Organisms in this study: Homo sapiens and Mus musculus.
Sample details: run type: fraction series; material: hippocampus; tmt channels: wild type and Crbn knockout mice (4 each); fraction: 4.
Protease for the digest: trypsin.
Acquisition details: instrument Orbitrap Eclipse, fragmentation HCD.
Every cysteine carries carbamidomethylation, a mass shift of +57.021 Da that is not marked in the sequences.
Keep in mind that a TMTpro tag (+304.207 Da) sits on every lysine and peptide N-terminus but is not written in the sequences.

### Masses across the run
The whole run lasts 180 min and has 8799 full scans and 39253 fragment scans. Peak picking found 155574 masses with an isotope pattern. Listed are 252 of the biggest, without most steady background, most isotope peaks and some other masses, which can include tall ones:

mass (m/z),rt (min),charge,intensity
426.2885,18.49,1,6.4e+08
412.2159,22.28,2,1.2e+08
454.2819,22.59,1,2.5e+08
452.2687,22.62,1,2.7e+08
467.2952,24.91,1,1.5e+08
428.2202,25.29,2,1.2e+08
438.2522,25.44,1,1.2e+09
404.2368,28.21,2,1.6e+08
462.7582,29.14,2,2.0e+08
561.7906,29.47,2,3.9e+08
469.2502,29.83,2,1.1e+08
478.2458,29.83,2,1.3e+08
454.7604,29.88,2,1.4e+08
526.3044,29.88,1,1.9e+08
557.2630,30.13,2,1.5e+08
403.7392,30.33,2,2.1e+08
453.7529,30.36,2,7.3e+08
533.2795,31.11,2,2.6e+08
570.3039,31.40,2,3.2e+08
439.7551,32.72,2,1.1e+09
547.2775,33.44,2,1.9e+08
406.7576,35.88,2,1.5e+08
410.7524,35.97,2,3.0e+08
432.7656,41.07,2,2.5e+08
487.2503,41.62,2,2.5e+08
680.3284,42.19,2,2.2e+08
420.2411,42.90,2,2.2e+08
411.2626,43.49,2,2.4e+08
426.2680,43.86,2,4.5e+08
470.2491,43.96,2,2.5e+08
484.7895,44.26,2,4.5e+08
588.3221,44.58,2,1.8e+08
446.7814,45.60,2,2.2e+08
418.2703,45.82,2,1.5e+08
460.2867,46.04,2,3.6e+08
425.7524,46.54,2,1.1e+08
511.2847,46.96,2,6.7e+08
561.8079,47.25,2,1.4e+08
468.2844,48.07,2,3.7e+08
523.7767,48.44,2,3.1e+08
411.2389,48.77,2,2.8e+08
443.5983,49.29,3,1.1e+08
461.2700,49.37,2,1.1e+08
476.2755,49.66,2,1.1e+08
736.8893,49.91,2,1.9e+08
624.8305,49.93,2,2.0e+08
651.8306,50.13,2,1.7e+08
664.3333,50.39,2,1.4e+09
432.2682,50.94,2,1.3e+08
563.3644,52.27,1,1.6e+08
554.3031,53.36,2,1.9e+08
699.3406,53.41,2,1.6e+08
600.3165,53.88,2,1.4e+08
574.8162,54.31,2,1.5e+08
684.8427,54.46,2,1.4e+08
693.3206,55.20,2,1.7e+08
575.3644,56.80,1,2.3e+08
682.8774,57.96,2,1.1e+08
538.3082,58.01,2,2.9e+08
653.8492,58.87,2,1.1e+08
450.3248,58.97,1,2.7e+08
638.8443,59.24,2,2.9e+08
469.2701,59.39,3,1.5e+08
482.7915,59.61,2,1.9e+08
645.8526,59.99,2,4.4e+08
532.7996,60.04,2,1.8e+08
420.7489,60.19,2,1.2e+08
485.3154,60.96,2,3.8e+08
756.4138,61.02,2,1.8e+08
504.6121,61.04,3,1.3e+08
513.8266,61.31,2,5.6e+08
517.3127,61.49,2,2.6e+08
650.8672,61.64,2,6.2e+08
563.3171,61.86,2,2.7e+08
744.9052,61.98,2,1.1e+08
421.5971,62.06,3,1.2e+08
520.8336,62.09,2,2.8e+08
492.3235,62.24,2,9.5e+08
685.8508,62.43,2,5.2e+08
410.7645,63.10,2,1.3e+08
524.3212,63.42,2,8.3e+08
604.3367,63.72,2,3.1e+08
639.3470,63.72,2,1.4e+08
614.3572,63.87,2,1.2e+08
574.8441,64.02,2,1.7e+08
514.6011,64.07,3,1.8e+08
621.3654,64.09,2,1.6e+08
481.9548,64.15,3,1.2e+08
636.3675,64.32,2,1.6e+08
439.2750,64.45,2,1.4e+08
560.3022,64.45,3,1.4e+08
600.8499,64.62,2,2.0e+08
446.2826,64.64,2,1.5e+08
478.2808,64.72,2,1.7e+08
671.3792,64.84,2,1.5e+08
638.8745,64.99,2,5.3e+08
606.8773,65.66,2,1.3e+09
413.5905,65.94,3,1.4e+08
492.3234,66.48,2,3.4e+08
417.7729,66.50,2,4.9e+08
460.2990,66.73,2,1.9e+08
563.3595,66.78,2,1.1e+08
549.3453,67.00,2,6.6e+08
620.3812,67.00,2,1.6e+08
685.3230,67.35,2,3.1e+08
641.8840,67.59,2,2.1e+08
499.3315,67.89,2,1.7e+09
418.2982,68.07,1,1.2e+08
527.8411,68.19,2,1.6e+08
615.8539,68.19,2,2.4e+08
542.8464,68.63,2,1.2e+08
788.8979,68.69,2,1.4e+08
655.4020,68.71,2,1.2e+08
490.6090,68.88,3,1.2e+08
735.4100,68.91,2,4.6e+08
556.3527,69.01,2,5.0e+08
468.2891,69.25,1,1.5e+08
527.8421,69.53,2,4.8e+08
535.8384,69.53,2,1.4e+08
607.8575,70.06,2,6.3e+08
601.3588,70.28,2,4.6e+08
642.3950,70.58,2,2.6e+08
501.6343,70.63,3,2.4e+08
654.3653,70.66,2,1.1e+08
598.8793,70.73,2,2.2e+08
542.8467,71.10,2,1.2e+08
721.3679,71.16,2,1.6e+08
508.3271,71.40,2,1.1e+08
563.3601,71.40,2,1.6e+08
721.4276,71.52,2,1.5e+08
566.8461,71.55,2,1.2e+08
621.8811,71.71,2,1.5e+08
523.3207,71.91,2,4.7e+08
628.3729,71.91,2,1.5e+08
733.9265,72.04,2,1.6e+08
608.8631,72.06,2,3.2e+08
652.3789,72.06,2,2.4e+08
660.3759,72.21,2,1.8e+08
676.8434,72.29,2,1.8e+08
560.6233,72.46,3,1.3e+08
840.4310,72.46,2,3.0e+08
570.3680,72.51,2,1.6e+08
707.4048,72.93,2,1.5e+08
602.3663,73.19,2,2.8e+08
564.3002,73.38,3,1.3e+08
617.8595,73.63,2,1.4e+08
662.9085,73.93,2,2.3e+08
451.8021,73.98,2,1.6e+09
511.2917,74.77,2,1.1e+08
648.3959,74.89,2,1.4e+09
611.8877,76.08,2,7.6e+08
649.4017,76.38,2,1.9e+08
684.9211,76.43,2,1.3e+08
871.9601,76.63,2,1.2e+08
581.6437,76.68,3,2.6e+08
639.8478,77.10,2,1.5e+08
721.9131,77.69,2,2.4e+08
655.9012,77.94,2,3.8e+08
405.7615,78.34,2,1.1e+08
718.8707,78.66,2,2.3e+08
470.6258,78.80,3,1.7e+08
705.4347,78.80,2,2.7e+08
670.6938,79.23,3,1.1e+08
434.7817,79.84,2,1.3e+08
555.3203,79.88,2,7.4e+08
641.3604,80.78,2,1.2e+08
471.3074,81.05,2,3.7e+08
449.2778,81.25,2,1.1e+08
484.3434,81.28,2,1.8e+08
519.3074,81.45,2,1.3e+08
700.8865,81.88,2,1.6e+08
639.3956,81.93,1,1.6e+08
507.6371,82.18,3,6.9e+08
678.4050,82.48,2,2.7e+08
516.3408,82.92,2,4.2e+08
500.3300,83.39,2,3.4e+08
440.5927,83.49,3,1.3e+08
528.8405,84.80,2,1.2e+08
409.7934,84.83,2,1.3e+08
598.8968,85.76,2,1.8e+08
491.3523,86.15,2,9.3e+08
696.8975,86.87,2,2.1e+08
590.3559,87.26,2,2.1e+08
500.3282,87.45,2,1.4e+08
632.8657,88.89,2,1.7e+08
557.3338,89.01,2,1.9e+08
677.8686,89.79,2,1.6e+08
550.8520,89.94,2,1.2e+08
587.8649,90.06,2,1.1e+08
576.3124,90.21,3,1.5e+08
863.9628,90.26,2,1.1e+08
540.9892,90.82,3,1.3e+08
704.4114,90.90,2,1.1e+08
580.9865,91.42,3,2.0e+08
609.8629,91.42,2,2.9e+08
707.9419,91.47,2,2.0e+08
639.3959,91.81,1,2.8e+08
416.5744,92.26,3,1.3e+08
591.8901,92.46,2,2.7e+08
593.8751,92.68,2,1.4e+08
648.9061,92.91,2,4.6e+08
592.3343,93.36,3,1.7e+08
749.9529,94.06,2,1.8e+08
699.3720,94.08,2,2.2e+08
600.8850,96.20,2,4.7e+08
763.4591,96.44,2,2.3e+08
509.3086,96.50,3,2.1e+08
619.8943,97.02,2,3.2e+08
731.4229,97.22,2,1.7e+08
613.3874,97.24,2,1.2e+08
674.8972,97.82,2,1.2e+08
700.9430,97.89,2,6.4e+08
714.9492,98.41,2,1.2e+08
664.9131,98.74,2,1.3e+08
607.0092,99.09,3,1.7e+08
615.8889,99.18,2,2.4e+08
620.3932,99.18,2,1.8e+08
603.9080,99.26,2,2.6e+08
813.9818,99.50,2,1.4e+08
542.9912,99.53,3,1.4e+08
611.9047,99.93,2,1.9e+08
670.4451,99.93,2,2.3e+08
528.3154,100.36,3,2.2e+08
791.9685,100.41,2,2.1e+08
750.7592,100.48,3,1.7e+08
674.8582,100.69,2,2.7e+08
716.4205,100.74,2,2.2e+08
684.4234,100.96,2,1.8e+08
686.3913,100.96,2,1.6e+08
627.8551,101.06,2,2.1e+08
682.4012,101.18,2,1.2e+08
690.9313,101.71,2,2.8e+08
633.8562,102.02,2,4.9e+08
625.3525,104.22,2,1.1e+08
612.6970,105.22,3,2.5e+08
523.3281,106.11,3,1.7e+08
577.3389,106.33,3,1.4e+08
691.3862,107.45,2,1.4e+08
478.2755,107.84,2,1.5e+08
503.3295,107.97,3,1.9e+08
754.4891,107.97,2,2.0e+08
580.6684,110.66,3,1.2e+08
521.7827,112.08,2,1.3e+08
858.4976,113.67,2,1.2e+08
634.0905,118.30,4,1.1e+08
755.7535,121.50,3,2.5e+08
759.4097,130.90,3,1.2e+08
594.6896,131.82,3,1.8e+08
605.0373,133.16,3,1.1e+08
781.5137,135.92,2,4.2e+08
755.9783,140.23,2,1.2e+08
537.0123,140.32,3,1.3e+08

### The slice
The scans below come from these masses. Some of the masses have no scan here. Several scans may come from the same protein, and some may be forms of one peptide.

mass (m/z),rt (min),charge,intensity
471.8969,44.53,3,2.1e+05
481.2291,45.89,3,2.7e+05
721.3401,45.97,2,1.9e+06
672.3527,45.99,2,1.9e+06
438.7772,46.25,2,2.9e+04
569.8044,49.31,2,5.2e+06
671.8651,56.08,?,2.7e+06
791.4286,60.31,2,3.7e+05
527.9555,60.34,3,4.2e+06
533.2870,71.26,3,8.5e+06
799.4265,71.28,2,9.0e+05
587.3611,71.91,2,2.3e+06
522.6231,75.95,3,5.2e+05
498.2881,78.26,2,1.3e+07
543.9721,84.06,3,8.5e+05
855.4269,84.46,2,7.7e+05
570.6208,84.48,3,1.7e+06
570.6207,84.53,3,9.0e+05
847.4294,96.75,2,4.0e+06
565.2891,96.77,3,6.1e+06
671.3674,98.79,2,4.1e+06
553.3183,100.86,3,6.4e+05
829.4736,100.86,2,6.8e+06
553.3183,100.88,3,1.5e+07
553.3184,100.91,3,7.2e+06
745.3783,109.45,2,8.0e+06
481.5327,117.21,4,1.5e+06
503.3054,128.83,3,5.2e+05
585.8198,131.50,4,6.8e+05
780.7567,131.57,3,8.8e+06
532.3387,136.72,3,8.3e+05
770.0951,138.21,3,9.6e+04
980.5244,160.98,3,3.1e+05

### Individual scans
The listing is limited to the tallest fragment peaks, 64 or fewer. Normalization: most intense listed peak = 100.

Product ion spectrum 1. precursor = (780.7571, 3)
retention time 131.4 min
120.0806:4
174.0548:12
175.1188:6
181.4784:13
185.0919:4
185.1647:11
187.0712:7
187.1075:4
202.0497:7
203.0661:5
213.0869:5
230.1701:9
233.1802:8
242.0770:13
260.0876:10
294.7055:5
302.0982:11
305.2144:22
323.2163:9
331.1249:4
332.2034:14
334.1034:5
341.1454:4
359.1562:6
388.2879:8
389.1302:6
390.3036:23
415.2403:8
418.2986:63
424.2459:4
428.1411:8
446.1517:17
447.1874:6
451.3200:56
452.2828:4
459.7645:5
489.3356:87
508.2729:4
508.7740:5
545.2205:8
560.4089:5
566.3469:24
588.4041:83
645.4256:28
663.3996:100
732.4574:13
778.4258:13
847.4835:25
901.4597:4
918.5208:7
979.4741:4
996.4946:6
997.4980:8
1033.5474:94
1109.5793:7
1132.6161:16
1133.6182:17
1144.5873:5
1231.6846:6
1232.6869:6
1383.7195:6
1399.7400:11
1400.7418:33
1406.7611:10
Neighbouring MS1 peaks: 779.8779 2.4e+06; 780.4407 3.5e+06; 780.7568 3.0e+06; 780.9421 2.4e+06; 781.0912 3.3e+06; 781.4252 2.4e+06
Assignments: 451.3200 = y1+ +K, 566.3469 = y2+ +D, 663.3996 = y3+ +P, 332.2034 = y3++, 778.4258 = y4+ +D, 996.4946 = y5+ +W(+31.99), 1109.5793 = y6+ +I, 418.2986 = b1+ +I, 489.3356 = b2+ +A, 588.4041 = b3+ +V, 645.4256 = b4+ +G, 732.4574 = b5+ +S, 847.4835 = b6+ +D, 918.5208 = b7+ +A, 1033.5474 = b8+ +D, 1132.6161 = b9+ +V, 1231.6846 = b10+ +V, 979.4741 = y5-NH3+, 390.3036 = a1+, 560.4089 = a3+, 185.0919 = int. DP-CO, 187.0712 = int. DA, 203.0661 = int. SD, 213.0869 = int. DP, 242.0770 = int. GSD-H2O, 260.0876 = int. GSD, 302.0982 = int. DAD, 331.1249 = int. GSDA, 334.1034 = int. W(+31.99)D, 359.1562 = int. VGSD, 389.1302 = int. SDAD, 447.1874 = int. IW(+31.99)D, 305.2144 = cleaved tag, 1133.6182 = b9+ M+1, 1232.6869 = b10+ M+1
Assignment: IAVGSDADVVIW(+31.99)DPDK (prob. 90%)
From: Dihydropyrimidinase-related protein 1 (Crmp1, P97427)

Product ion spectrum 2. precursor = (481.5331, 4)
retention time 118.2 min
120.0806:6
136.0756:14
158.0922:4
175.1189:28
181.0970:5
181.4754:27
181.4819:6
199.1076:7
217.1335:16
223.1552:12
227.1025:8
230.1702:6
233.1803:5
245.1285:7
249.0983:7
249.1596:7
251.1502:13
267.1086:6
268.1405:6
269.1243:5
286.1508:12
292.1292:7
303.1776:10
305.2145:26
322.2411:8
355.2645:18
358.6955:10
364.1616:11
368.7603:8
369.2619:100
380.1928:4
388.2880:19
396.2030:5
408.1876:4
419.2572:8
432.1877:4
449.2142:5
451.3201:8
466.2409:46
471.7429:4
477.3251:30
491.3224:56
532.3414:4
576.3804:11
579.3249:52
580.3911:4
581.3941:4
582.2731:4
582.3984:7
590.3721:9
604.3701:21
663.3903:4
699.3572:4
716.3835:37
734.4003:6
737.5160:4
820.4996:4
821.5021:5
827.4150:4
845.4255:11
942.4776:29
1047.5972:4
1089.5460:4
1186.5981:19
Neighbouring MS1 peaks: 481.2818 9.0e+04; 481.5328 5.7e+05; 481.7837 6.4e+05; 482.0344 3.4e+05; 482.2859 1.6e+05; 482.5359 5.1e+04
Assignments: 175.1189 = y1+ +R, 303.1776 = y2+ +Q, 466.2409 = y3+ +Y, 579.3249 = y4+ +L, 716.3835 = y5+ +H, 358.6955 = y5++, 845.4255 = y6+ +E, 942.4776 = y7+ +P, 471.7429 = y7++, 1089.5460 = y8+ +F, 1186.5981 = y9+ +P, 396.2030 = y9+++, 737.5160 = b1+ +K, 369.2619 = b1++, 491.3224 = b3++ +PF, 604.3701 = b5++ +PE, 158.0922 = y1-NH3+, 286.1508 = y2-NH3+, 449.2142 = y3-NH3+, 699.3572 = y5-NH3+, 827.4150 = y6-H2O+, 199.1076 = int. PE-CO, 217.1335 = int. PF-CO, 223.1552 = int. HL-CO, 227.1025 = int. PE, 245.1285 = int. PF, 249.0983 = int. EH-H2O, 251.1502 = int. HL, 267.1086 = int. EH, 292.1292 = int. YQ, 364.1616 = int. PEH, 380.1928 = int. EHL, 120.0806 = Imm-F, 136.0756 = Imm-Y, 305.2145 = cleaved tag
Assignment: KPFPEHLYQR (prob. 99%)
From: Dihydropyrimidinase-related protein 1 (Crmp1, P97427)

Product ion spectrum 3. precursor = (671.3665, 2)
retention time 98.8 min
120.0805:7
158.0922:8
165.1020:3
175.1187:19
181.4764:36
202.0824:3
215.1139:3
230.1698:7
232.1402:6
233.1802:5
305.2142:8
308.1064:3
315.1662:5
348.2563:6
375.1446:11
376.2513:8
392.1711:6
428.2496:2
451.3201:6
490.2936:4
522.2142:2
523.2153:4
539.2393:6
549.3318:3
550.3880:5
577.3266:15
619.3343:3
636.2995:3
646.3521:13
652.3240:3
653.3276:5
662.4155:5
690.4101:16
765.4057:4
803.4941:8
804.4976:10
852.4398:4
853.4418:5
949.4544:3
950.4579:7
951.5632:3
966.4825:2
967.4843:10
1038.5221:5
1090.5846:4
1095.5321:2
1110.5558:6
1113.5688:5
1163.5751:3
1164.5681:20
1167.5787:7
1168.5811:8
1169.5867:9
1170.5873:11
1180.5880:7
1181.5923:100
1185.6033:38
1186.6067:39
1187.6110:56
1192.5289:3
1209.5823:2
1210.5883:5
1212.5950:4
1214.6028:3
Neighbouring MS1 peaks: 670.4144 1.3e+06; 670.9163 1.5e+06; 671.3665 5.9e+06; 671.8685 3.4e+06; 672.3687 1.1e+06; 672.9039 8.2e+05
Assignments: 175.1187 = y1+ +R, 232.1402 = y2+ +G, 392.1711 = y3+ +C, 539.2393 = y4+ +F, 652.3240 = y5+ +L, 765.4057 = y6+ +I, 852.4398 = y7+ +S, 966.4825 = y8+ +N, 376.2513 = b1+ +A, 490.2936 = b2+ +N, 577.3266 = b3+ +S, 690.4101 = b4+ +I, 803.4941 = b5+ +L, 158.0922 = y1-NH3+, 215.1139 = y2-NH3+, 375.1446 = y3-NH3+, 522.2142 = y4-NH3+, 949.4544 = y8-NH3+, 348.2563 = a1+, 549.3318 = a3+, 662.4155 = a4+, 315.1662 = int. NSI, 428.2496 = int. NSIL, 120.0805 = Imm-F, 305.2142 = cleaved tag
Assignment: ANSILFCGR (prob. 99%)
From: Leukocyte elastase inhibitor (Serpinb9, O08797)

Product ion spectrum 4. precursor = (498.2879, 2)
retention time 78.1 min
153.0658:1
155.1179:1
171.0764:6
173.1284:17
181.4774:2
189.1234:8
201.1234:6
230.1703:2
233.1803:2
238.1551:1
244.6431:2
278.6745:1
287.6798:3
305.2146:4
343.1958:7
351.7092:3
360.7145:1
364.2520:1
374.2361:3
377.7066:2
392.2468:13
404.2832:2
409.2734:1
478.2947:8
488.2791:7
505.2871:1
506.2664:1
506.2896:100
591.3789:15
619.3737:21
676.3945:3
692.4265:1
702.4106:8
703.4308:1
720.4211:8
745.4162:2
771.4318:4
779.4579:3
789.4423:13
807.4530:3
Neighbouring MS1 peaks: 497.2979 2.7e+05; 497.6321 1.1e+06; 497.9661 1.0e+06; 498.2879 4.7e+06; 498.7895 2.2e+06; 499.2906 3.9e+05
Assignments: 189.1234 = y2+ +LG, 392.2468 = b1+ +S, 506.2896 = b2+ +N, 619.3737 = b3+ +I, 720.4211 = b4+ +T, 807.4530 = b5+ +S, 488.2791 = b2-H2O+, 702.4106 = b4-H2O+, 789.4423 = b5-H2O+, 364.2520 = a1+, 478.2947 = a2+, 591.3789 = a3+, 692.4265 = a4+, 779.4579 = a5+, 173.1284 = int. SL-CO, 201.1234 = int. SL, 305.2146 = cleaved tag
Assignment: SNITSLG (prob. 90%)
From: Dihydropyrimidinase-related protein 1 (Crmp1, P97427) (or a close relative)

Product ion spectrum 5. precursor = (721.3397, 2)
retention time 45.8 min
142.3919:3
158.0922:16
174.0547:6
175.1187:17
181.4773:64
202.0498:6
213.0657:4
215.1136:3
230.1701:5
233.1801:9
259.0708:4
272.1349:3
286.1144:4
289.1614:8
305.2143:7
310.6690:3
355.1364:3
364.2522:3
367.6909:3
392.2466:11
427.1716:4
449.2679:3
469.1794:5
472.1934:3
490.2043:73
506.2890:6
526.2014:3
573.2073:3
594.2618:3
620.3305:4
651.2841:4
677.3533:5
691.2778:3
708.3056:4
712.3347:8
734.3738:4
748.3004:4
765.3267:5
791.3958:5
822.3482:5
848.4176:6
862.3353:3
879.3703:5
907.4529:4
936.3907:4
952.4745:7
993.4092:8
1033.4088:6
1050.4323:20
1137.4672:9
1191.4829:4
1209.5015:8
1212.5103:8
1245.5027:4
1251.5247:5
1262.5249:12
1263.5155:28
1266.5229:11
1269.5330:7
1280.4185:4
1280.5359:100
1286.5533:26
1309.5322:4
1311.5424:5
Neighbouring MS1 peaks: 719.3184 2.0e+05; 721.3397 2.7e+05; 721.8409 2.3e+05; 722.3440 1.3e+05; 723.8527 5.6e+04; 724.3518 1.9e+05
Assignments: 175.1187 = y1+ +R, 289.1614 = y3+ +GG, 594.2618 = y5+ +SW(+31.99), 651.2841 = y6+ +G, 708.3056 = y7+ +G, 765.3267 = y8+ +G, 822.3482 = y9+ +G, 879.3703 = y10+ +G, 936.3907 = y11+ +G, 993.4092 = y12+ +G, 1050.4323 = y13+ +G, 392.2466 = b1+ +S, 449.2679 = b2+ +G, 506.2890 = b3+ +G, 620.3305 = b5+ +GG, 677.3533 = b6+ +G, 734.3738 = b7+ +G, 791.3958 = b8+ +G, 848.4176 = b9+ +G, 158.0922 = y1-NH3+, 215.1136 = y2-NH3+, 272.1349 = y3-NH3+, 490.2043 = y4-NH3+, 691.2778 = y7-NH3+, 748.3004 = y8-NH3+, 862.3353 = y10-NH3+, 1033.4088 = y13-NH3+, 364.2522 = a1+, 712.3347 = prec-H2O++, 305.2143 = cleaved tag
Assignment: SGGGGGGGGSW(+31.99)GGR (prob. 90%)
From: Heterogeneous nuclear ribonucleoprotein A0 (Hnrnpa0, Q9CX86)

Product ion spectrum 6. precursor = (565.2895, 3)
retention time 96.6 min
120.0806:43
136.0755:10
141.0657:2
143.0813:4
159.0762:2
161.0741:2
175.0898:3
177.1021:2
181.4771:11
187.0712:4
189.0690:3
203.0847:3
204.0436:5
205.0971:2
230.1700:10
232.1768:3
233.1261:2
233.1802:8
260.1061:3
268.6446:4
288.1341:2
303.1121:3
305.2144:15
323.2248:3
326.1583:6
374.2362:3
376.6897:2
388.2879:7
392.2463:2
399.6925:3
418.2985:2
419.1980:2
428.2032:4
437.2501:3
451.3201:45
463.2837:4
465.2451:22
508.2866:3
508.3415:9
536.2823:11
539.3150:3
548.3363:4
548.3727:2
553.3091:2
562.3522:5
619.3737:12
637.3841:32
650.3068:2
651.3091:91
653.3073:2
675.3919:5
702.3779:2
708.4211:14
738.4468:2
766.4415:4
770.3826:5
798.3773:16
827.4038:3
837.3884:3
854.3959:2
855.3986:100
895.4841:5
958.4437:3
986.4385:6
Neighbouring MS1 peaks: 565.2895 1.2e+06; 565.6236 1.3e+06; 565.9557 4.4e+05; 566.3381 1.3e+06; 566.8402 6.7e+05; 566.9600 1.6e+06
Assignments: 451.3201 = y1+ +K, 637.3841 = y3+ +AD, 708.4211 = y4+ +A, 465.2451 = b1+ +C, 536.2823 = b2+ +A, 651.3091 = b3+ +D, 798.3773 = b4+ +F, 855.3986 = b5+ +G, 986.4385 = b6+ +M, 548.3363 = y2-H2O+, 619.3737 = y3-H2O+, 837.3884 = b5-H2O+, 437.2501 = a1+, 508.2866 = a2+, 770.3826 = a4+, 827.4038 = a5+, 958.4437 = a6+, 143.0813 = int. AA, 159.0762 = int. AD-CO, 161.0741 = int. GM-CO, 175.0898 = int. MA-CO, 177.1021 = int. FG-CO, 187.0712 = int. AD, 189.0690 = int. GM, 203.0847 = int. MA, 205.0971 = int. FG, 260.1061 = int. GMA, 120.0806 = Imm-F, 305.2144 = cleaved tag
Assignment: CADFGMAADK (prob. 99%)
From: Propionyl-CoA carboxylase beta chain, mitochondrial (Pccb, Q99MN9)

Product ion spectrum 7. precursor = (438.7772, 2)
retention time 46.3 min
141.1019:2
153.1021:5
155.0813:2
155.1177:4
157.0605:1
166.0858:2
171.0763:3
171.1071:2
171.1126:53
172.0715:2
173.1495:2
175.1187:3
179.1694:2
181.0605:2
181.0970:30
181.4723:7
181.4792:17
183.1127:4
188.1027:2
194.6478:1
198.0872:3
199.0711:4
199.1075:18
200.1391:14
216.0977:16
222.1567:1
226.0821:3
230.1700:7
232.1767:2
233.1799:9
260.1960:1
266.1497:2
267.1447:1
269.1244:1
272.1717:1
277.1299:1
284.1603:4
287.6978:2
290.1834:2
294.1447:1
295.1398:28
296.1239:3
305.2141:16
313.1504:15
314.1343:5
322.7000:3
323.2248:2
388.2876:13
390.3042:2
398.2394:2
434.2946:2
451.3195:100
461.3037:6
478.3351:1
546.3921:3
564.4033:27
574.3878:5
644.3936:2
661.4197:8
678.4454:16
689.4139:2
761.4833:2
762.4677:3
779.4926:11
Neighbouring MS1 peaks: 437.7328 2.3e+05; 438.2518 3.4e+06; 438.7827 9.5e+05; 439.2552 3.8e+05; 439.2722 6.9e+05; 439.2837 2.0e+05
Assignments: no assignments
Assignment: not identified

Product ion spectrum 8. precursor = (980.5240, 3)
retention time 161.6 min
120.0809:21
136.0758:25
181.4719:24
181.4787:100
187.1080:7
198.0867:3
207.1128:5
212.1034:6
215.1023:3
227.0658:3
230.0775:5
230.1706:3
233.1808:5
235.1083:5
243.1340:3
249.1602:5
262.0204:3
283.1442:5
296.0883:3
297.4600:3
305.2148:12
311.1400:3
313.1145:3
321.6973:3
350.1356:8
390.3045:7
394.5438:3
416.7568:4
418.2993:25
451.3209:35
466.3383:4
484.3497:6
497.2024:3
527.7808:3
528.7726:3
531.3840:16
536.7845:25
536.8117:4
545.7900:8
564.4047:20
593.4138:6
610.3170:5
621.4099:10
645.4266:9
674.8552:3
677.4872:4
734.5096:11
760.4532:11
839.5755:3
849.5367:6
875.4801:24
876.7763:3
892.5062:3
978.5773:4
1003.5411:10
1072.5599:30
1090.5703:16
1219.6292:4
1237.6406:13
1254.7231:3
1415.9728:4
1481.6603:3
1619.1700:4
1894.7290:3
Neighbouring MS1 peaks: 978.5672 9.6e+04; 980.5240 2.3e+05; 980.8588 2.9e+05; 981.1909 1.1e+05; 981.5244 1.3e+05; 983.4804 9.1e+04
Assignments: 451.3209 = y1+ +K, 564.4047 = y2+ +I, 677.4872 = y3+ +L, 734.5096 = y4+ +G, 849.5367 = y5+ +D, 978.5773 = y6+ +E, 1254.7231 = y8+ +YL, 418.2993 = b1+ +I, 531.3840 = b2+ +I, 645.4266 = b3+ +N, 760.4532 = b4+ +D, 875.4801 = b5+ +D, 1003.5411 = b6+ +Q, 1090.5703 = b7+ +S, 1237.6406 = b8+ +F, 416.7568 = y5-NH3++, 1072.5599 = b7-H2O+, 1219.6292 = b8-H2O+, 390.3045 = a1+, 187.1080 = int. DV-CO, 207.1128 = int. SF-CO, 215.1023 = int. DV, 230.0775 = int. ND, 235.1083 = int. SF, 243.1340 = int. LE, 283.1442 = int. FY-CO, 311.1400 = int. FY, 350.1356 = int. YAD, 497.2024 = int. FYAD, 120.0809 = Imm-F, 136.0758 = Imm-Y, 305.2148 = cleaved tag
Assignment: IINDDQSFYADVYLEDGLIK (prob. 99%)
From: Dihydropyrimidinase-related protein 1 (Crmp1, P97427)

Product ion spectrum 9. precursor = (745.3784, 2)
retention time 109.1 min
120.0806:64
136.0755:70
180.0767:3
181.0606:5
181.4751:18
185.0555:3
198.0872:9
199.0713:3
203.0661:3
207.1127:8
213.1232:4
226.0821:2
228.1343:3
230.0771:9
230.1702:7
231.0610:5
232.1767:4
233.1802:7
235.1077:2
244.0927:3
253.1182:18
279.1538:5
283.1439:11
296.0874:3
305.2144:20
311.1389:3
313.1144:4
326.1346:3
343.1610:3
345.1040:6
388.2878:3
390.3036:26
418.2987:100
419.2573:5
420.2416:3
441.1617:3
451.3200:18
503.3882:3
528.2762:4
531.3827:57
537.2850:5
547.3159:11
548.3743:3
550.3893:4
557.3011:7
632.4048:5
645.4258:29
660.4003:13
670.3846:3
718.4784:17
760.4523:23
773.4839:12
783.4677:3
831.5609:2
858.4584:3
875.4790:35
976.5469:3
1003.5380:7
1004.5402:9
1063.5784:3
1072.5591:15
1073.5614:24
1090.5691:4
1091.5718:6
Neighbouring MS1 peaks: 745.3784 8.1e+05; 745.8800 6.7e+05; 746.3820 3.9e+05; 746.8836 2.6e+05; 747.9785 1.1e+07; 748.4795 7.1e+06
Against scan 8, this peptide measures about 1449.81 Da lighter. Recurring here: that scan's b1+, b2+, b3+, b4+, b5+, b6+ and b7+.
Assignments: 253.1182 = y2+ +YA, 418.2987 = b1+ +I, 531.3827 = b2+ +I, 645.4258 = b3+ +N, 760.4523 = b4+ +D, 875.4790 = b5+ +D, 1003.5380 = b6+ +Q, 1090.5691 = b7+ +S, 235.1077 = y2-H2O+, 858.4584 = b5-NH3+, 1072.5591 = b7-H2O+, 390.3036 = a1+, 503.3882 = a2+, 203.0661 = int. DD-CO, 228.1343 = int. IN, 230.0771 = int. ND, 231.0610 = int. DD, 244.0927 = int. DQ, 283.1439 = int. FY-CO, 311.1389 = int. FY, 343.1610 = int. IND, 345.1040 = int. NDD, 120.0806 = Imm-F, 136.0755 = Imm-Y, 305.2144 = cleaved tag, 1004.5402 = b6+ M+1
Assignment: IINDDQSFYA (prob. 99%)
From: Dihydropyrimidinase-related protein 1 (Crmp1, P97427)

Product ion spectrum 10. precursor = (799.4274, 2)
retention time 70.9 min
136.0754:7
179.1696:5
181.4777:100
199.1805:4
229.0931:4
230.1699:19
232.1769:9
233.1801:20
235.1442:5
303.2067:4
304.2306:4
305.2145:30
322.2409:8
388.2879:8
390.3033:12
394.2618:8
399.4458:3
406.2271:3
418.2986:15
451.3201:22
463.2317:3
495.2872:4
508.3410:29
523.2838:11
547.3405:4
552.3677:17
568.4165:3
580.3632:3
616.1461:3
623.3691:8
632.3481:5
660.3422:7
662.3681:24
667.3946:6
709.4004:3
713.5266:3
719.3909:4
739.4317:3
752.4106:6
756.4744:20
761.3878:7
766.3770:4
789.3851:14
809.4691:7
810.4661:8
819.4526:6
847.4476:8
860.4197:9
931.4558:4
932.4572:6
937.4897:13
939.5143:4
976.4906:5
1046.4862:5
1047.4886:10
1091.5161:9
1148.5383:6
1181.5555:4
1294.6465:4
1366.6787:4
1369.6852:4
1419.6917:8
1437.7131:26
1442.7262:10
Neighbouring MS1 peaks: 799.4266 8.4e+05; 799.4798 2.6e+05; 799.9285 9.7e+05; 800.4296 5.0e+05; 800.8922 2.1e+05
Assignments: 451.3201 = y1+ +K, 552.3677 = y2+ +T, 667.3946 = y3+ +D, 809.4691 = y5+ +AA, 523.2838 = b1+ +W(+31.99), 660.3422 = b2+ +H, 789.3851 = b3+ +E, 860.4197 = b4+ +A, 931.4558 = b5+ +A, 1046.4862 = b6+ +D, 495.2872 = a1+, 632.3481 = a2+, 761.3878 = a3+, 305.2145 = cleaved tag, 810.4661 = y5+ M+1
Assignment: W(+31.99)HEAADTK (prob. 90%)
From: Dihydropyrimidinase-related protein 1 (Crmp1, P97427)

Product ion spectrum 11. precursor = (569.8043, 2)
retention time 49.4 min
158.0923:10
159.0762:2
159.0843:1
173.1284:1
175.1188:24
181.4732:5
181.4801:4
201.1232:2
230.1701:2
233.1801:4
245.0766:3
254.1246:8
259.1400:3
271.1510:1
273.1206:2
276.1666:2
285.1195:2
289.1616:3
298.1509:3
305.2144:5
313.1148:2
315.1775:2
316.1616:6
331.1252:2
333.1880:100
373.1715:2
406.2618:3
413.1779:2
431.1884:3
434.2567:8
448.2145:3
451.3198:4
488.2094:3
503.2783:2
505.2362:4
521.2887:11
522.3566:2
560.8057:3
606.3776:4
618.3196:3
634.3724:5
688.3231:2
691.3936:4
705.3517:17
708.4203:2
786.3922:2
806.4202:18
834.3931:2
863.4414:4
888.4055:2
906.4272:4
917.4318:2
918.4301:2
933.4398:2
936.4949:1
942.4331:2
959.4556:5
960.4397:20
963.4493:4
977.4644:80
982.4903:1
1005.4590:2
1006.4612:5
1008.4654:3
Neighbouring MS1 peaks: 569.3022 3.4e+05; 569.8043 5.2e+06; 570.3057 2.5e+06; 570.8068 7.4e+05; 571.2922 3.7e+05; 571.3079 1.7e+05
Assignments: 175.1188 = y1+ +R, 276.1666 = y2+ +T, 333.1880 = y3+ +G, 448.2145 = y4+ +D, 505.2362 = y5+ +G, 618.3196 = y6+ +L, 705.3517 = y7+ +S, 434.2567 = b1+ +E, 521.2887 = b2+ +S, 634.3724 = b3+ +L, 691.3936 = b4+ +G, 806.4202 = b5+ +D, 863.4414 = b6+ +G, 158.0923 = y1-NH3+, 259.1400 = y2-NH3+, 315.1775 = y3-H2O+, 316.1616 = y3-NH3+, 431.1884 = y4-NH3+, 488.2094 = y5-NH3+, 688.3231 = y7-NH3+, 503.2783 = b2-H2O+, 406.2618 = a1+, 606.3776 = a3+, 159.0762 = int. GT, 173.1284 = int. SL-CO, 201.1232 = int. SL, 331.1252 = int. GDGT, 373.1715 = int. SLGD, 305.2144 = cleaved tag
Assignment: ESLGDGTR (prob. 99%)
From: Centrosomal protein of 76 kDa (Cep76, Q0VEJ0)

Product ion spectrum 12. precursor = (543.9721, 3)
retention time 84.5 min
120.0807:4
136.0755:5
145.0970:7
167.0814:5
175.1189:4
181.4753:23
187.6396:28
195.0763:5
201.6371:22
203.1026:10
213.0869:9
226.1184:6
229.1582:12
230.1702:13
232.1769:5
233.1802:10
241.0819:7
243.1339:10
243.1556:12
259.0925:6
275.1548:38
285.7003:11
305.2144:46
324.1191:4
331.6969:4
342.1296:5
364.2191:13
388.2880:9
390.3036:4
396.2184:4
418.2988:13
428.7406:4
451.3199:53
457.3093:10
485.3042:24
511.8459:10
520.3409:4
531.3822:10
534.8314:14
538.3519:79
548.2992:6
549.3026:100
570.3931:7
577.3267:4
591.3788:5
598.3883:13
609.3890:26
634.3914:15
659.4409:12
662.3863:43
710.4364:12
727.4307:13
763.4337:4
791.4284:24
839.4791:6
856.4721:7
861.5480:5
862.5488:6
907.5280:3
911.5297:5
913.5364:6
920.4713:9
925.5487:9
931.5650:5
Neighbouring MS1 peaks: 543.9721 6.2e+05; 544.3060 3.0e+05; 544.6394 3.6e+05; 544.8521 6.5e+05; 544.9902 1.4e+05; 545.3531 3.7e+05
Assignments: 451.3199 = y1+ +K, 538.3519 = y2+ +S, 609.3890 = y3+ +A, 710.4364 = y4+ +T, 839.4791 = y5+ +E, 549.3026 = b2+ +PM(+15.99), 662.3863 = b3+ +L, 791.4284 = b4+ +E, 920.4713 = b5+ +E, 520.3409 = y2-H2O+, 591.3788 = y3-H2O+, 485.3042 = b2-CH4SO+, 598.3883 = b3-CH4SO+, 727.4307 = b4-CH4SO+, 856.4721 = b5-CH4SO+, 634.3914 = a3+, 763.4337 = a4+, 241.0819 = int. EE-H2O, 243.1339 = int. LE, 259.0925 = int. EE, 305.2144 = cleaved tag
Assignment: PM(+15.99)LEETASK (prob. 95%)
From: Epidermal growth factor receptor substrate 15 (Eps15, P42567)

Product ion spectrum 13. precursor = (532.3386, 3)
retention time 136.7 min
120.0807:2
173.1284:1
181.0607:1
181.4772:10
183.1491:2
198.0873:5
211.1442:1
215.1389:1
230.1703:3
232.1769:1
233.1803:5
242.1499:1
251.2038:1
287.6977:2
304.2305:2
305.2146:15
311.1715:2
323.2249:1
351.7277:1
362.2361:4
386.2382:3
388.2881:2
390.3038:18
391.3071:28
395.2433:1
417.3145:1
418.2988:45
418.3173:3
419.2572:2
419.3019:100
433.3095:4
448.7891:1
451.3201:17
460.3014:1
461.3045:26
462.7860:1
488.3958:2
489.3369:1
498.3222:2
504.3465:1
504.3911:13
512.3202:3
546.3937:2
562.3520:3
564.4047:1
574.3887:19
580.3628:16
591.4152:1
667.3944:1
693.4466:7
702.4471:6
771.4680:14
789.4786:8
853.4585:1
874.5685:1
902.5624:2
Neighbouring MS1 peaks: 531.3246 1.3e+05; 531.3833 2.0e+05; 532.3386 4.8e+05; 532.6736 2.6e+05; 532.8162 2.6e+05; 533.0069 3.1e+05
Assignments: 451.3201 = y1+ +K, 580.3628 = y2+ +E, 693.4466 = y3+ +I, 362.2361 = b1+ +G, 461.3045 = b2+ +V, 574.3887 = b3+ +L, 702.4471 = b4+ +Q, 789.4786 = b5+ +S, 902.5624 = b6+ +L, 562.3520 = y2-H2O+, 771.4680 = b5-H2O+, 433.3095 = a2+, 546.3937 = a3+, 874.5685 = a6+, 305.2146 = cleaved tag
Assignment: GVLQSLIEK (prob. 99%)
From: Protein strawberry notch homolog 1 (Sbno1, Q689Z5)

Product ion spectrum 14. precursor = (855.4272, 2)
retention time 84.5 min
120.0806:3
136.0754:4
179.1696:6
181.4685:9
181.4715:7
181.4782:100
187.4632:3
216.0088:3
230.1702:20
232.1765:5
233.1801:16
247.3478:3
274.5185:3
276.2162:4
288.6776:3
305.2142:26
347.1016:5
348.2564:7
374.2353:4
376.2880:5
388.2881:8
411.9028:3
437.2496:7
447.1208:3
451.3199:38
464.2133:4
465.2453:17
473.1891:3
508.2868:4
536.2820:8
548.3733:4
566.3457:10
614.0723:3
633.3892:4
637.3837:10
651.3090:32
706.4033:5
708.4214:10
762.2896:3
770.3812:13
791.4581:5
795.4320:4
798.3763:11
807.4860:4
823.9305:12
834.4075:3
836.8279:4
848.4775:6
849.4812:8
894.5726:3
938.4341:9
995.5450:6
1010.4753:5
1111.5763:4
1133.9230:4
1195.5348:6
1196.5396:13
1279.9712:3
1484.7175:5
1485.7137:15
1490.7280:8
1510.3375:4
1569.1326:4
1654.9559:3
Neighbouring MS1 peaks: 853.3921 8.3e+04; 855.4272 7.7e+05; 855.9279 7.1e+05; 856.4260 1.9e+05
Relative to scan 6, this peptide measures about 15.99 Da heavier. Recurring here: that scan's b1+, b2+, b3+, b4+, y1+, y3+ and y4+.
Assignments: 451.3199 = y1+ +K, 566.3457 = y2+ +D, 637.3837 = y3+ +A, 708.4214 = y4+ +A, 465.2453 = b1+ +C, 536.2820 = b2+ +A, 651.3090 = b3+ +D, 798.3763 = b4+ +F, 791.4581 = y5-CH4SO+, 848.4775 = y6-CH4SO+, 995.5450 = y7-CH4SO+, 938.4341 = b6-CH4SO+, 1195.5348 = b9-CH4SO+, 437.2496 = a1+, 508.2868 = a2+, 770.3812 = a4+, 120.0806 = Imm-F, 305.2142 = cleaved tag
Assignment: CADFGM(+15.99)AADK (prob. 99%)
From: Propionyl-CoA carboxylase beta chain, mitochondrial (Pccb, Q99MN9)

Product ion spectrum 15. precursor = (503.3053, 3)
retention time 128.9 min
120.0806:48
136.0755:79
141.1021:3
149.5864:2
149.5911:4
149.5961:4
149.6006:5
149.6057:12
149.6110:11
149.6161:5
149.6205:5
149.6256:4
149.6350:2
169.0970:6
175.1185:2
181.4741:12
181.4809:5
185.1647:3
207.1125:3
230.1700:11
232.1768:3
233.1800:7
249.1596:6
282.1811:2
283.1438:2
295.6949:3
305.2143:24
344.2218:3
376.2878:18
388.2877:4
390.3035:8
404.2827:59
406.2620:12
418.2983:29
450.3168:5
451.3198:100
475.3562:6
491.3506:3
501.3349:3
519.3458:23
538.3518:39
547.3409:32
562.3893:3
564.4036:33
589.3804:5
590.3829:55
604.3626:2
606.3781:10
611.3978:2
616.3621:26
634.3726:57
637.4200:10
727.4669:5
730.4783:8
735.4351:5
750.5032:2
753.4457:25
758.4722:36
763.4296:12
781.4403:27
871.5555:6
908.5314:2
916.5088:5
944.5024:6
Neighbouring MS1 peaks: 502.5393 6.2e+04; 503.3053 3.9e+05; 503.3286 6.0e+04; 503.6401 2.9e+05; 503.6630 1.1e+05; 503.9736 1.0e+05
Assignments: 451.3198 = y1+ +K, 564.4036 = y2+ +I, 727.4669 = y3+ +Y, 418.2983 = b1+ +L, 547.3409 = b2+ +E, 634.3726 = b3+ +S, 781.4403 = b4+ +F, 944.5024 = b5+ +Y, 616.3621 = b3-H2O+, 763.4296 = b4-H2O+, 390.3035 = a1+, 519.3458 = a2+, 606.3781 = a3+, 753.4457 = a4+, 916.5088 = a5+, 120.0806 = Imm-F, 136.0755 = Imm-Y, 305.2143 = cleaved tag
Assignment: LESFYIK (prob. 98%)
From: Beta-hexosaminidase subunit beta (Hexb, P20060)
Probably mixed in: TIAPALVSK (3+, m/z 503.33): 538.3518 = y2+, 590.3829 = b3+, 637.4200 = y3+, 750.5032 = y4+, 758.4722 = b5+, 871.5555 = b6+

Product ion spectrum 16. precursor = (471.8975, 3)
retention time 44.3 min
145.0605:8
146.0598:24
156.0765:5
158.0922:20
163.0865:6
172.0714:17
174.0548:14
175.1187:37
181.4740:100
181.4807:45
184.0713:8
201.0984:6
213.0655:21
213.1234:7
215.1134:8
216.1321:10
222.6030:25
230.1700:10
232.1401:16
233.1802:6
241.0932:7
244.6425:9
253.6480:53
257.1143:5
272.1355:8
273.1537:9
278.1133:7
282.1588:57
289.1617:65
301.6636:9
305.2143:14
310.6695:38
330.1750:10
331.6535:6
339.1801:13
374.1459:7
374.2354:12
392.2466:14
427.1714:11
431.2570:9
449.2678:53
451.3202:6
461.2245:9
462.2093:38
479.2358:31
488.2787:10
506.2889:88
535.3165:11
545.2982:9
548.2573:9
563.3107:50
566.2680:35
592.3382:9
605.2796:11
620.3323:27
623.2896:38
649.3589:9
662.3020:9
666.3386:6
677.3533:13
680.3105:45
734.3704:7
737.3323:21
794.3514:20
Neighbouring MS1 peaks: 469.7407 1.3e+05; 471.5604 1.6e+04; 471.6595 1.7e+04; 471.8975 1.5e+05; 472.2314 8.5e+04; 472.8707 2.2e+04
Relative to scan 5, this peptide measures about 27.99 Da lighter. Shared peaks include that scan's b1+, b2+, b3+, b5+, b6+, b7+, y1+ and y3+. Moved by the same mass: that scan's y5+ to 566.2680, y6+ to 623.2896, y7+ to 680.3105, y8+ to 737.3323, y9+ to 794.3514.
Assignments: 175.1187 = y1+ +R, 232.1401 = y2+ +G, 289.1617 = y3+ +G, 479.2358 = y4+ +W(+3.99), 566.2680 = y5+ +S, 623.2896 = y6+ +G, 680.3105 = y7+ +G, 737.3323 = y8+ +G, 794.3514 = y9+ +G, 392.2466 = b1+ +S, 449.2678 = b2+ +G, 506.2889 = b3+ +G, 563.3107 = b4+ +G, 620.3323 = b5+ +G, 677.3533 = b6+ +G, 734.3704 = b7+ +G, 158.0922 = y1-NH3+, 215.1134 = y2-NH3+, 272.1355 = y3-NH3+, 461.2245 = y4-H2O+, 462.2093 = y4-NH3+, 548.2573 = y5-H2O+, 605.2796 = y6-H2O+, 662.3020 = y7-H2O+, 331.6535 = y7-H2O++, 431.2570 = b2-H2O+, 488.2787 = b3-H2O+, 545.2982 = b4-H2O+, 535.3165 = a4+, 592.3382 = a5+, 649.3589 = a6+, 145.0605 = int. GS, 172.0714 = int. GGG, 278.1133 = int. SW(+3.99), 305.2143 = cleaved tag
Assignment: SGGGGGGGGSW(+3.99)GGR (prob. 90%)
From: Heterogeneous nuclear ribonucleoprotein A0 (Hnrnpa0, Q9CX86)

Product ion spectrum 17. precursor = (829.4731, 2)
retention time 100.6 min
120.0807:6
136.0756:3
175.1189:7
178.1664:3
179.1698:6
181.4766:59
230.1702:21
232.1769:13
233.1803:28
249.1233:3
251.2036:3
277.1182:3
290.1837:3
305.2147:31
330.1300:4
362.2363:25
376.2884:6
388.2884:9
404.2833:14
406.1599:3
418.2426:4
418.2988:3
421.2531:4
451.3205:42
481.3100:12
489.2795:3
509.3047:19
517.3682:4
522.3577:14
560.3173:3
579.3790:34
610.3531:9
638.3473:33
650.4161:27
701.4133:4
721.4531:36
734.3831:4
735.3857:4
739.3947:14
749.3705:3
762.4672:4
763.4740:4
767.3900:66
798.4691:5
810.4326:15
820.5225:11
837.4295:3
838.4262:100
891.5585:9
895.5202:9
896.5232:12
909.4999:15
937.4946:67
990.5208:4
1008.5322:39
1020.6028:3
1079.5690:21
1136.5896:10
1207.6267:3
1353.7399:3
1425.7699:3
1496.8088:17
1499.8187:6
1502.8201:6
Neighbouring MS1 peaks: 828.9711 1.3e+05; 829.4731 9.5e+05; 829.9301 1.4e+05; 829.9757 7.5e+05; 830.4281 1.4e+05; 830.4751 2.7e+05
Assignments: 451.3205 = y1+ +K, 522.3577 = y2+ +A, 579.3790 = y3+ +G, 650.4161 = y4+ +A, 721.4531 = y5+ +A, 820.5225 = y6+ +V, 891.5585 = y7+ +A, 1020.6028 = y8+ +E, 362.2363 = b1+ +G, 509.3047 = b2+ +F, 638.3473 = b3+ +E, 767.3900 = b4+ +E, 838.4262 = b5+ +A, 937.4946 = b6+ +V, 1008.5322 = b7+ +A, 1079.5690 = b8+ +A, 1136.5896 = b9+ +G, 1207.6267 = b10+ +A, 990.5208 = b7-H2O+, 481.3100 = a2+, 610.3531 = a3+, 739.3947 = a4+, 810.4326 = a5+, 909.4999 = a6+, 249.1233 = int. FE-CO, 277.1182 = int. FE, 330.1300 = int. EEA, 406.1599 = int. FEE, 120.0807 = Imm-F, 305.2147 = cleaved tag
Assignment: GFEEAVAAGAK (prob. 99%)
From: Hydroxymethylglutaryl-CoA lyase, mitochondrial (Hmgcl, P38060)

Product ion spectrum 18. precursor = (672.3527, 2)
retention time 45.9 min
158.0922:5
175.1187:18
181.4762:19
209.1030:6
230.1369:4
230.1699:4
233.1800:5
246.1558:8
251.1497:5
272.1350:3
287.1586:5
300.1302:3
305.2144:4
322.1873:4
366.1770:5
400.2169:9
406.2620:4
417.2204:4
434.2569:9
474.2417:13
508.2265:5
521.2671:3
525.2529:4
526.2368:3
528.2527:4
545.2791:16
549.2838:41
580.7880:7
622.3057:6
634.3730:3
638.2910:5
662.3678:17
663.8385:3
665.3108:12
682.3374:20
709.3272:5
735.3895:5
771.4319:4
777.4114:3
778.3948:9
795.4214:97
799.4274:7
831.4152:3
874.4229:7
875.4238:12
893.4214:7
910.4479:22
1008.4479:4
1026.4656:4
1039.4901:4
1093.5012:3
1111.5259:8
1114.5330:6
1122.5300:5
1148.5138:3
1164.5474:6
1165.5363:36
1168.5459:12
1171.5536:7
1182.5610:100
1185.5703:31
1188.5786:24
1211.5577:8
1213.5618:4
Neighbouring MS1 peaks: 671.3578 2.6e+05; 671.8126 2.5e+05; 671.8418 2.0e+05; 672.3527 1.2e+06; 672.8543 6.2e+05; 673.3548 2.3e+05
Assignments: 175.1187 = y1+ +R, 246.1558 = y2+ +A, 417.2204 = y5+ +GGG, 474.2417 = y6+ +G, 545.2791 = y7+ +A, 682.3374 = y8+ +H, 795.4214 = y9+ +I, 910.4479 = y10+ +D, 434.2569 = b1+ +E, 549.2838 = b2+ +D, 662.3678 = b3+ +I, 799.4274 = b4+ +H, 521.2671 = b8++, 158.0922 = y1-NH3+, 528.2527 = y7-NH3+, 665.3108 = y8-NH3+, 778.3948 = y9-NH3+, 893.4214 = y10-NH3+, 406.2620 = a1+, 634.3730 = a3+, 771.4319 = a4+, 663.8385 = prec-NH3++, 209.1030 = int. HA, 251.1497 = int. IH, 322.1873 = int. IHA, 366.1770 = int. DIH, 305.2144 = cleaved tag
Assignment: EDIHAGGGGAR (prob. 99%)
From: Heterogeneous nuclear ribonucleoprotein A0 (Hnrnpa0, Q9CX86)

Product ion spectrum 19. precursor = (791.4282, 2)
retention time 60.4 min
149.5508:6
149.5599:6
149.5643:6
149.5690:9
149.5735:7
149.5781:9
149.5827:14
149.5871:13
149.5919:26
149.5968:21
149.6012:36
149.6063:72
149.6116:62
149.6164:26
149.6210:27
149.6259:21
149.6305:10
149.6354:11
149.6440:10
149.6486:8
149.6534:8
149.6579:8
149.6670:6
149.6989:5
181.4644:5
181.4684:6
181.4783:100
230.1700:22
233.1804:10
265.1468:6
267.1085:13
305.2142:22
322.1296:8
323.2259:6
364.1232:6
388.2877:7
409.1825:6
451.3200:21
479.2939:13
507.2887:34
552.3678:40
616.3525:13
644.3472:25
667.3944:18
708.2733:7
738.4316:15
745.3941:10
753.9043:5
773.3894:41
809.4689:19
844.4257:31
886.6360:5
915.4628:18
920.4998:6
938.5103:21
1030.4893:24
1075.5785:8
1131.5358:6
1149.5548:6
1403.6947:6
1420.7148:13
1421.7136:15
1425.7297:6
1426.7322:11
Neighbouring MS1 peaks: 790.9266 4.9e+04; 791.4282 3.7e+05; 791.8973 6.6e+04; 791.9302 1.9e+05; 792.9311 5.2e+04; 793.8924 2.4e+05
Relative to scan 10, the neutral mass is about 16.00 Da lighter. Shared peaks include scan 10's y1+, y2+, y3+ and y5+. Moved by the same mass: scan 10's b1+ to 507.2887, b2+ to 644.3472, b3+ to 773.3894, b4+ to 844.4257, b5+ to 915.4628.
Assignments: 451.3200 = y1+ +K, 552.3678 = y2+ +T, 667.3944 = y3+ +D, 738.4316 = y4+ +A, 809.4689 = y5+ +A, 938.5103 = y6+ +E, 1075.5785 = y7+ +H, 507.2887 = b1+ +W(+15.99), 644.3472 = b2+ +H, 773.3894 = b3+ +E, 844.4257 = b4+ +A, 915.4628 = b5+ +A, 1030.4893 = b6+ +D, 1131.5358 = b7+ +T, 920.4998 = y6-H2O+, 479.2939 = a1+, 616.3525 = a2+, 745.3941 = a3+, 409.1825 = int. HEAA, 305.2142 = cleaved tag
Assignment: W(+15.99)HEAADTK (prob. 90%)
From: Dihydropyrimidinase-related protein 1 (Crmp1, P97427)

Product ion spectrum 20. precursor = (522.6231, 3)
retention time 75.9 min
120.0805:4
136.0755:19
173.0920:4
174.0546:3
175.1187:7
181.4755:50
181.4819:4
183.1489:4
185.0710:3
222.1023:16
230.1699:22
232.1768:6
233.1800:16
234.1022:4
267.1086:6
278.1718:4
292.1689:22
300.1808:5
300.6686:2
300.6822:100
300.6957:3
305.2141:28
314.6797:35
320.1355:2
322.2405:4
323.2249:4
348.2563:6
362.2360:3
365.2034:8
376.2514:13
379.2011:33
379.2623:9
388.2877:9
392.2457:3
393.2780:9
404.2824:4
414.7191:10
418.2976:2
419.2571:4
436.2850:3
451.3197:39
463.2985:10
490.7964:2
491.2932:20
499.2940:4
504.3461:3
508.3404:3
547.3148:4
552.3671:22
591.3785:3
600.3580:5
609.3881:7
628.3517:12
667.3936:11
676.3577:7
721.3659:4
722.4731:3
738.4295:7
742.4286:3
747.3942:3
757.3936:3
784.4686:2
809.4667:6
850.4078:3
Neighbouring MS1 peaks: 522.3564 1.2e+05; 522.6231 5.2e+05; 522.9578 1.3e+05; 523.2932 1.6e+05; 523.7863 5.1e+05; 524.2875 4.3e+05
Against scan 19, the neutral mass is about 15.99 Da lighter. Recurring here: that scan's y1+, y2+, y3+, y4+ and y5+. Shifted by that mass: scan 19's b1+ to 491.2932, b2+ to 628.3517, b3+ to 757.3936.
Assignments: 451.3197 = y1+ +K, 552.3671 = y2+ +T, 667.3936 = y3+ +D, 738.4295 = y4+ +A, 809.4667 = y5+ +A, 491.2932 = b1+ +W, 628.3517 = b2+ +H, 314.6797 = b2++, 757.3936 = b3+ +E, 379.2011 = b3++, 414.7191 = b4++ +A, 463.2985 = a1+, 600.3580 = a2+, 305.2141 = cleaved tag
Assignment: WHEAADTK (prob. 99%)
From: Dihydropyrimidinase-related protein 1 (Crmp1, P97427)

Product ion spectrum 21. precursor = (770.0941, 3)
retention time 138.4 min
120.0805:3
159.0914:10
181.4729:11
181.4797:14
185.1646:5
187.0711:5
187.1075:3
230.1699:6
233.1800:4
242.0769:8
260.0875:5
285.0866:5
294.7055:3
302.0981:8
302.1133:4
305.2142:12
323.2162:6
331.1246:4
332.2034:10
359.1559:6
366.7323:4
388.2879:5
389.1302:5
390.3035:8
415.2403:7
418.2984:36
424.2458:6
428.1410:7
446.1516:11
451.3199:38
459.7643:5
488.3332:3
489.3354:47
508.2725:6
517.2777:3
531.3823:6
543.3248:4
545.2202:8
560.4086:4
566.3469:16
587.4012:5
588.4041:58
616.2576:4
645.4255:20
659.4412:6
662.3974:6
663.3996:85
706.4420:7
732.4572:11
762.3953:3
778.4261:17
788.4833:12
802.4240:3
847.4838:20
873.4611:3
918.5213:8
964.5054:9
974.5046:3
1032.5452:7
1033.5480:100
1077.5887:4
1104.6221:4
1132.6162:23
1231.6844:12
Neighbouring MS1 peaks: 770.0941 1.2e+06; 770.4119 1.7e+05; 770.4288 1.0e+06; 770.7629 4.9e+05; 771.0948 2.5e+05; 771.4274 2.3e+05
Against scan 1, this peptide measures about 31.99 Da lighter. The peaks in common include scan 1's b8+, b9+, b10+, y1+, y2+, y3+, y3++ and y4+. Shifted by that mass: that scan's y5+ to 964.5054, y6+ to 1077.5887.
Assignments: 451.3199 = y1+ +K, 566.3469 = y2+ +D, 663.3996 = y3+ +P, 332.2034 = y3++, 778.4261 = y4+ +D, 964.5054 = y5+ +W, 1077.5887 = y6+ +I, 418.2984 = b1+ +I, 489.3354 = b2+ +A, 588.4041 = b3+ +V, 645.4255 = b4+ +G, 732.4572 = b5+ +S, 847.4838 = b6+ +D, 918.5213 = b7+ +A, 1033.5480 = b8+ +D, 1132.6162 = b9+ +V, 1231.6844 = b10+ +V, 390.3035 = a1+, 560.4086 = a3+, 1104.6221 = a9+, 187.0711 = int. DA, 242.0769 = int. GSD-H2O, 260.0875 = int. GSD, 302.0981 = int. DAD, 302.1133 = int. WD, 331.1246 = int. GSDA, 359.1559 = int. VGSD, 389.1302 = int. SDAD, 159.0914 = Imm-W, 305.2142 = cleaved tag
Assignment: IAVGSDADVVIWDPDK (prob. 99%)
From: Dihydropyrimidinase-related protein 1 (Crmp1, P97427)

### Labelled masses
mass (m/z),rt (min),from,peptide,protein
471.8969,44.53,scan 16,SGGGGGGGGSW(+3.99)GGR,Hnrnpa0
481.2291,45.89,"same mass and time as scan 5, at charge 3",SGGGGGGGGSW(+31.99)GGR,Hnrnpa0
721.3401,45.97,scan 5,SGGGGGGGGSW(+31.99)GGR,Hnrnpa0
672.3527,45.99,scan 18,EDIHAGGGGAR,Hnrnpa0
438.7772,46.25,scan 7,unlabelled,-
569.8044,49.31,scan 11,ESLGDGTR,Cep76
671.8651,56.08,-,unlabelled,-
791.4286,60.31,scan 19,W(+15.99)HEAADTK,Crmp1
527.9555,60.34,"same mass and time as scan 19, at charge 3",W(+15.99)HEAADTK,Crmp1
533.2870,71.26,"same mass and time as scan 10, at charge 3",W(+31.99)HEAADTK,Crmp1
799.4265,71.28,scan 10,W(+31.99)HEAADTK,Crmp1
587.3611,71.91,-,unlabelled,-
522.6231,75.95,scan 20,WHEAADTK,Crmp1
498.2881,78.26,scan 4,SNITSLG,Crmp1 (or a close relative)
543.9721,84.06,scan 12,PM(+15.99)LEETASK,Eps15
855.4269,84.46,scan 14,CADFGM(+15.99)AADK,Pccb
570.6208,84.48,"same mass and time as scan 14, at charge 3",CADFGM(+15.99)AADK,Pccb
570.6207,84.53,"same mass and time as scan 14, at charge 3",CADFGM(+15.99)AADK,Pccb
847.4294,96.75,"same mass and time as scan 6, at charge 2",CADFGMAADK,Pccb
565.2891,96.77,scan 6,CADFGMAADK,Pccb
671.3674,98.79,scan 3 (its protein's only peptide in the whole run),ANSILFCGR,Serpinb9 (rests on one peptide)
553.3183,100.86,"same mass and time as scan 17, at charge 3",GFEEAVAAGAK,Hmgcl
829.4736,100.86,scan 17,GFEEAVAAGAK,Hmgcl
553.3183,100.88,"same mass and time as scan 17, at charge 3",GFEEAVAAGAK,Hmgcl
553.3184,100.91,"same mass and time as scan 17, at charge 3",GFEEAVAAGAK,Hmgcl
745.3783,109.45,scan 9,IINDDQSFYA,Crmp1
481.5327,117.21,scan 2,KPFPEHLYQR,Crmp1
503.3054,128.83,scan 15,LESFYIK,Hexb
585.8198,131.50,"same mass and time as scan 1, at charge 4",IAVGSDADVVIW(+31.99)DPDK,Crmp1
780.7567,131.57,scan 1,IAVGSDADVVIW(+31.99)DPDK,Crmp1
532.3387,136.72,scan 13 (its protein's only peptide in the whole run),GVLQSLIEK,Sbno1 (rests on one peptide)
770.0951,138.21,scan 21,IAVGSDADVVIWDPDK,Crmp1
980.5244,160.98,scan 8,IINDDQSFYADVYLEDGLIK,Crmp1

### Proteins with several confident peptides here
- Scans 1, 2, 4, 8, 9, 10, 19, 20 and 21: 6 peptides of Dihydropyrimidinase-related protein 1 (Crmp1, P97427). These scans cover residues 24-43, 123-130, 401-416, 472-481 and 566-572 of its 572 residues. 1 of the peptides could also come from a close relative.
- Scans 5, 16 and 18: 2 peptides of Heterogeneous nuclear ribonucleoprotein A0 (Hnrnpa0, Q9CX86). These scans cover residues 177-187 and 273-286 of its 305 residues.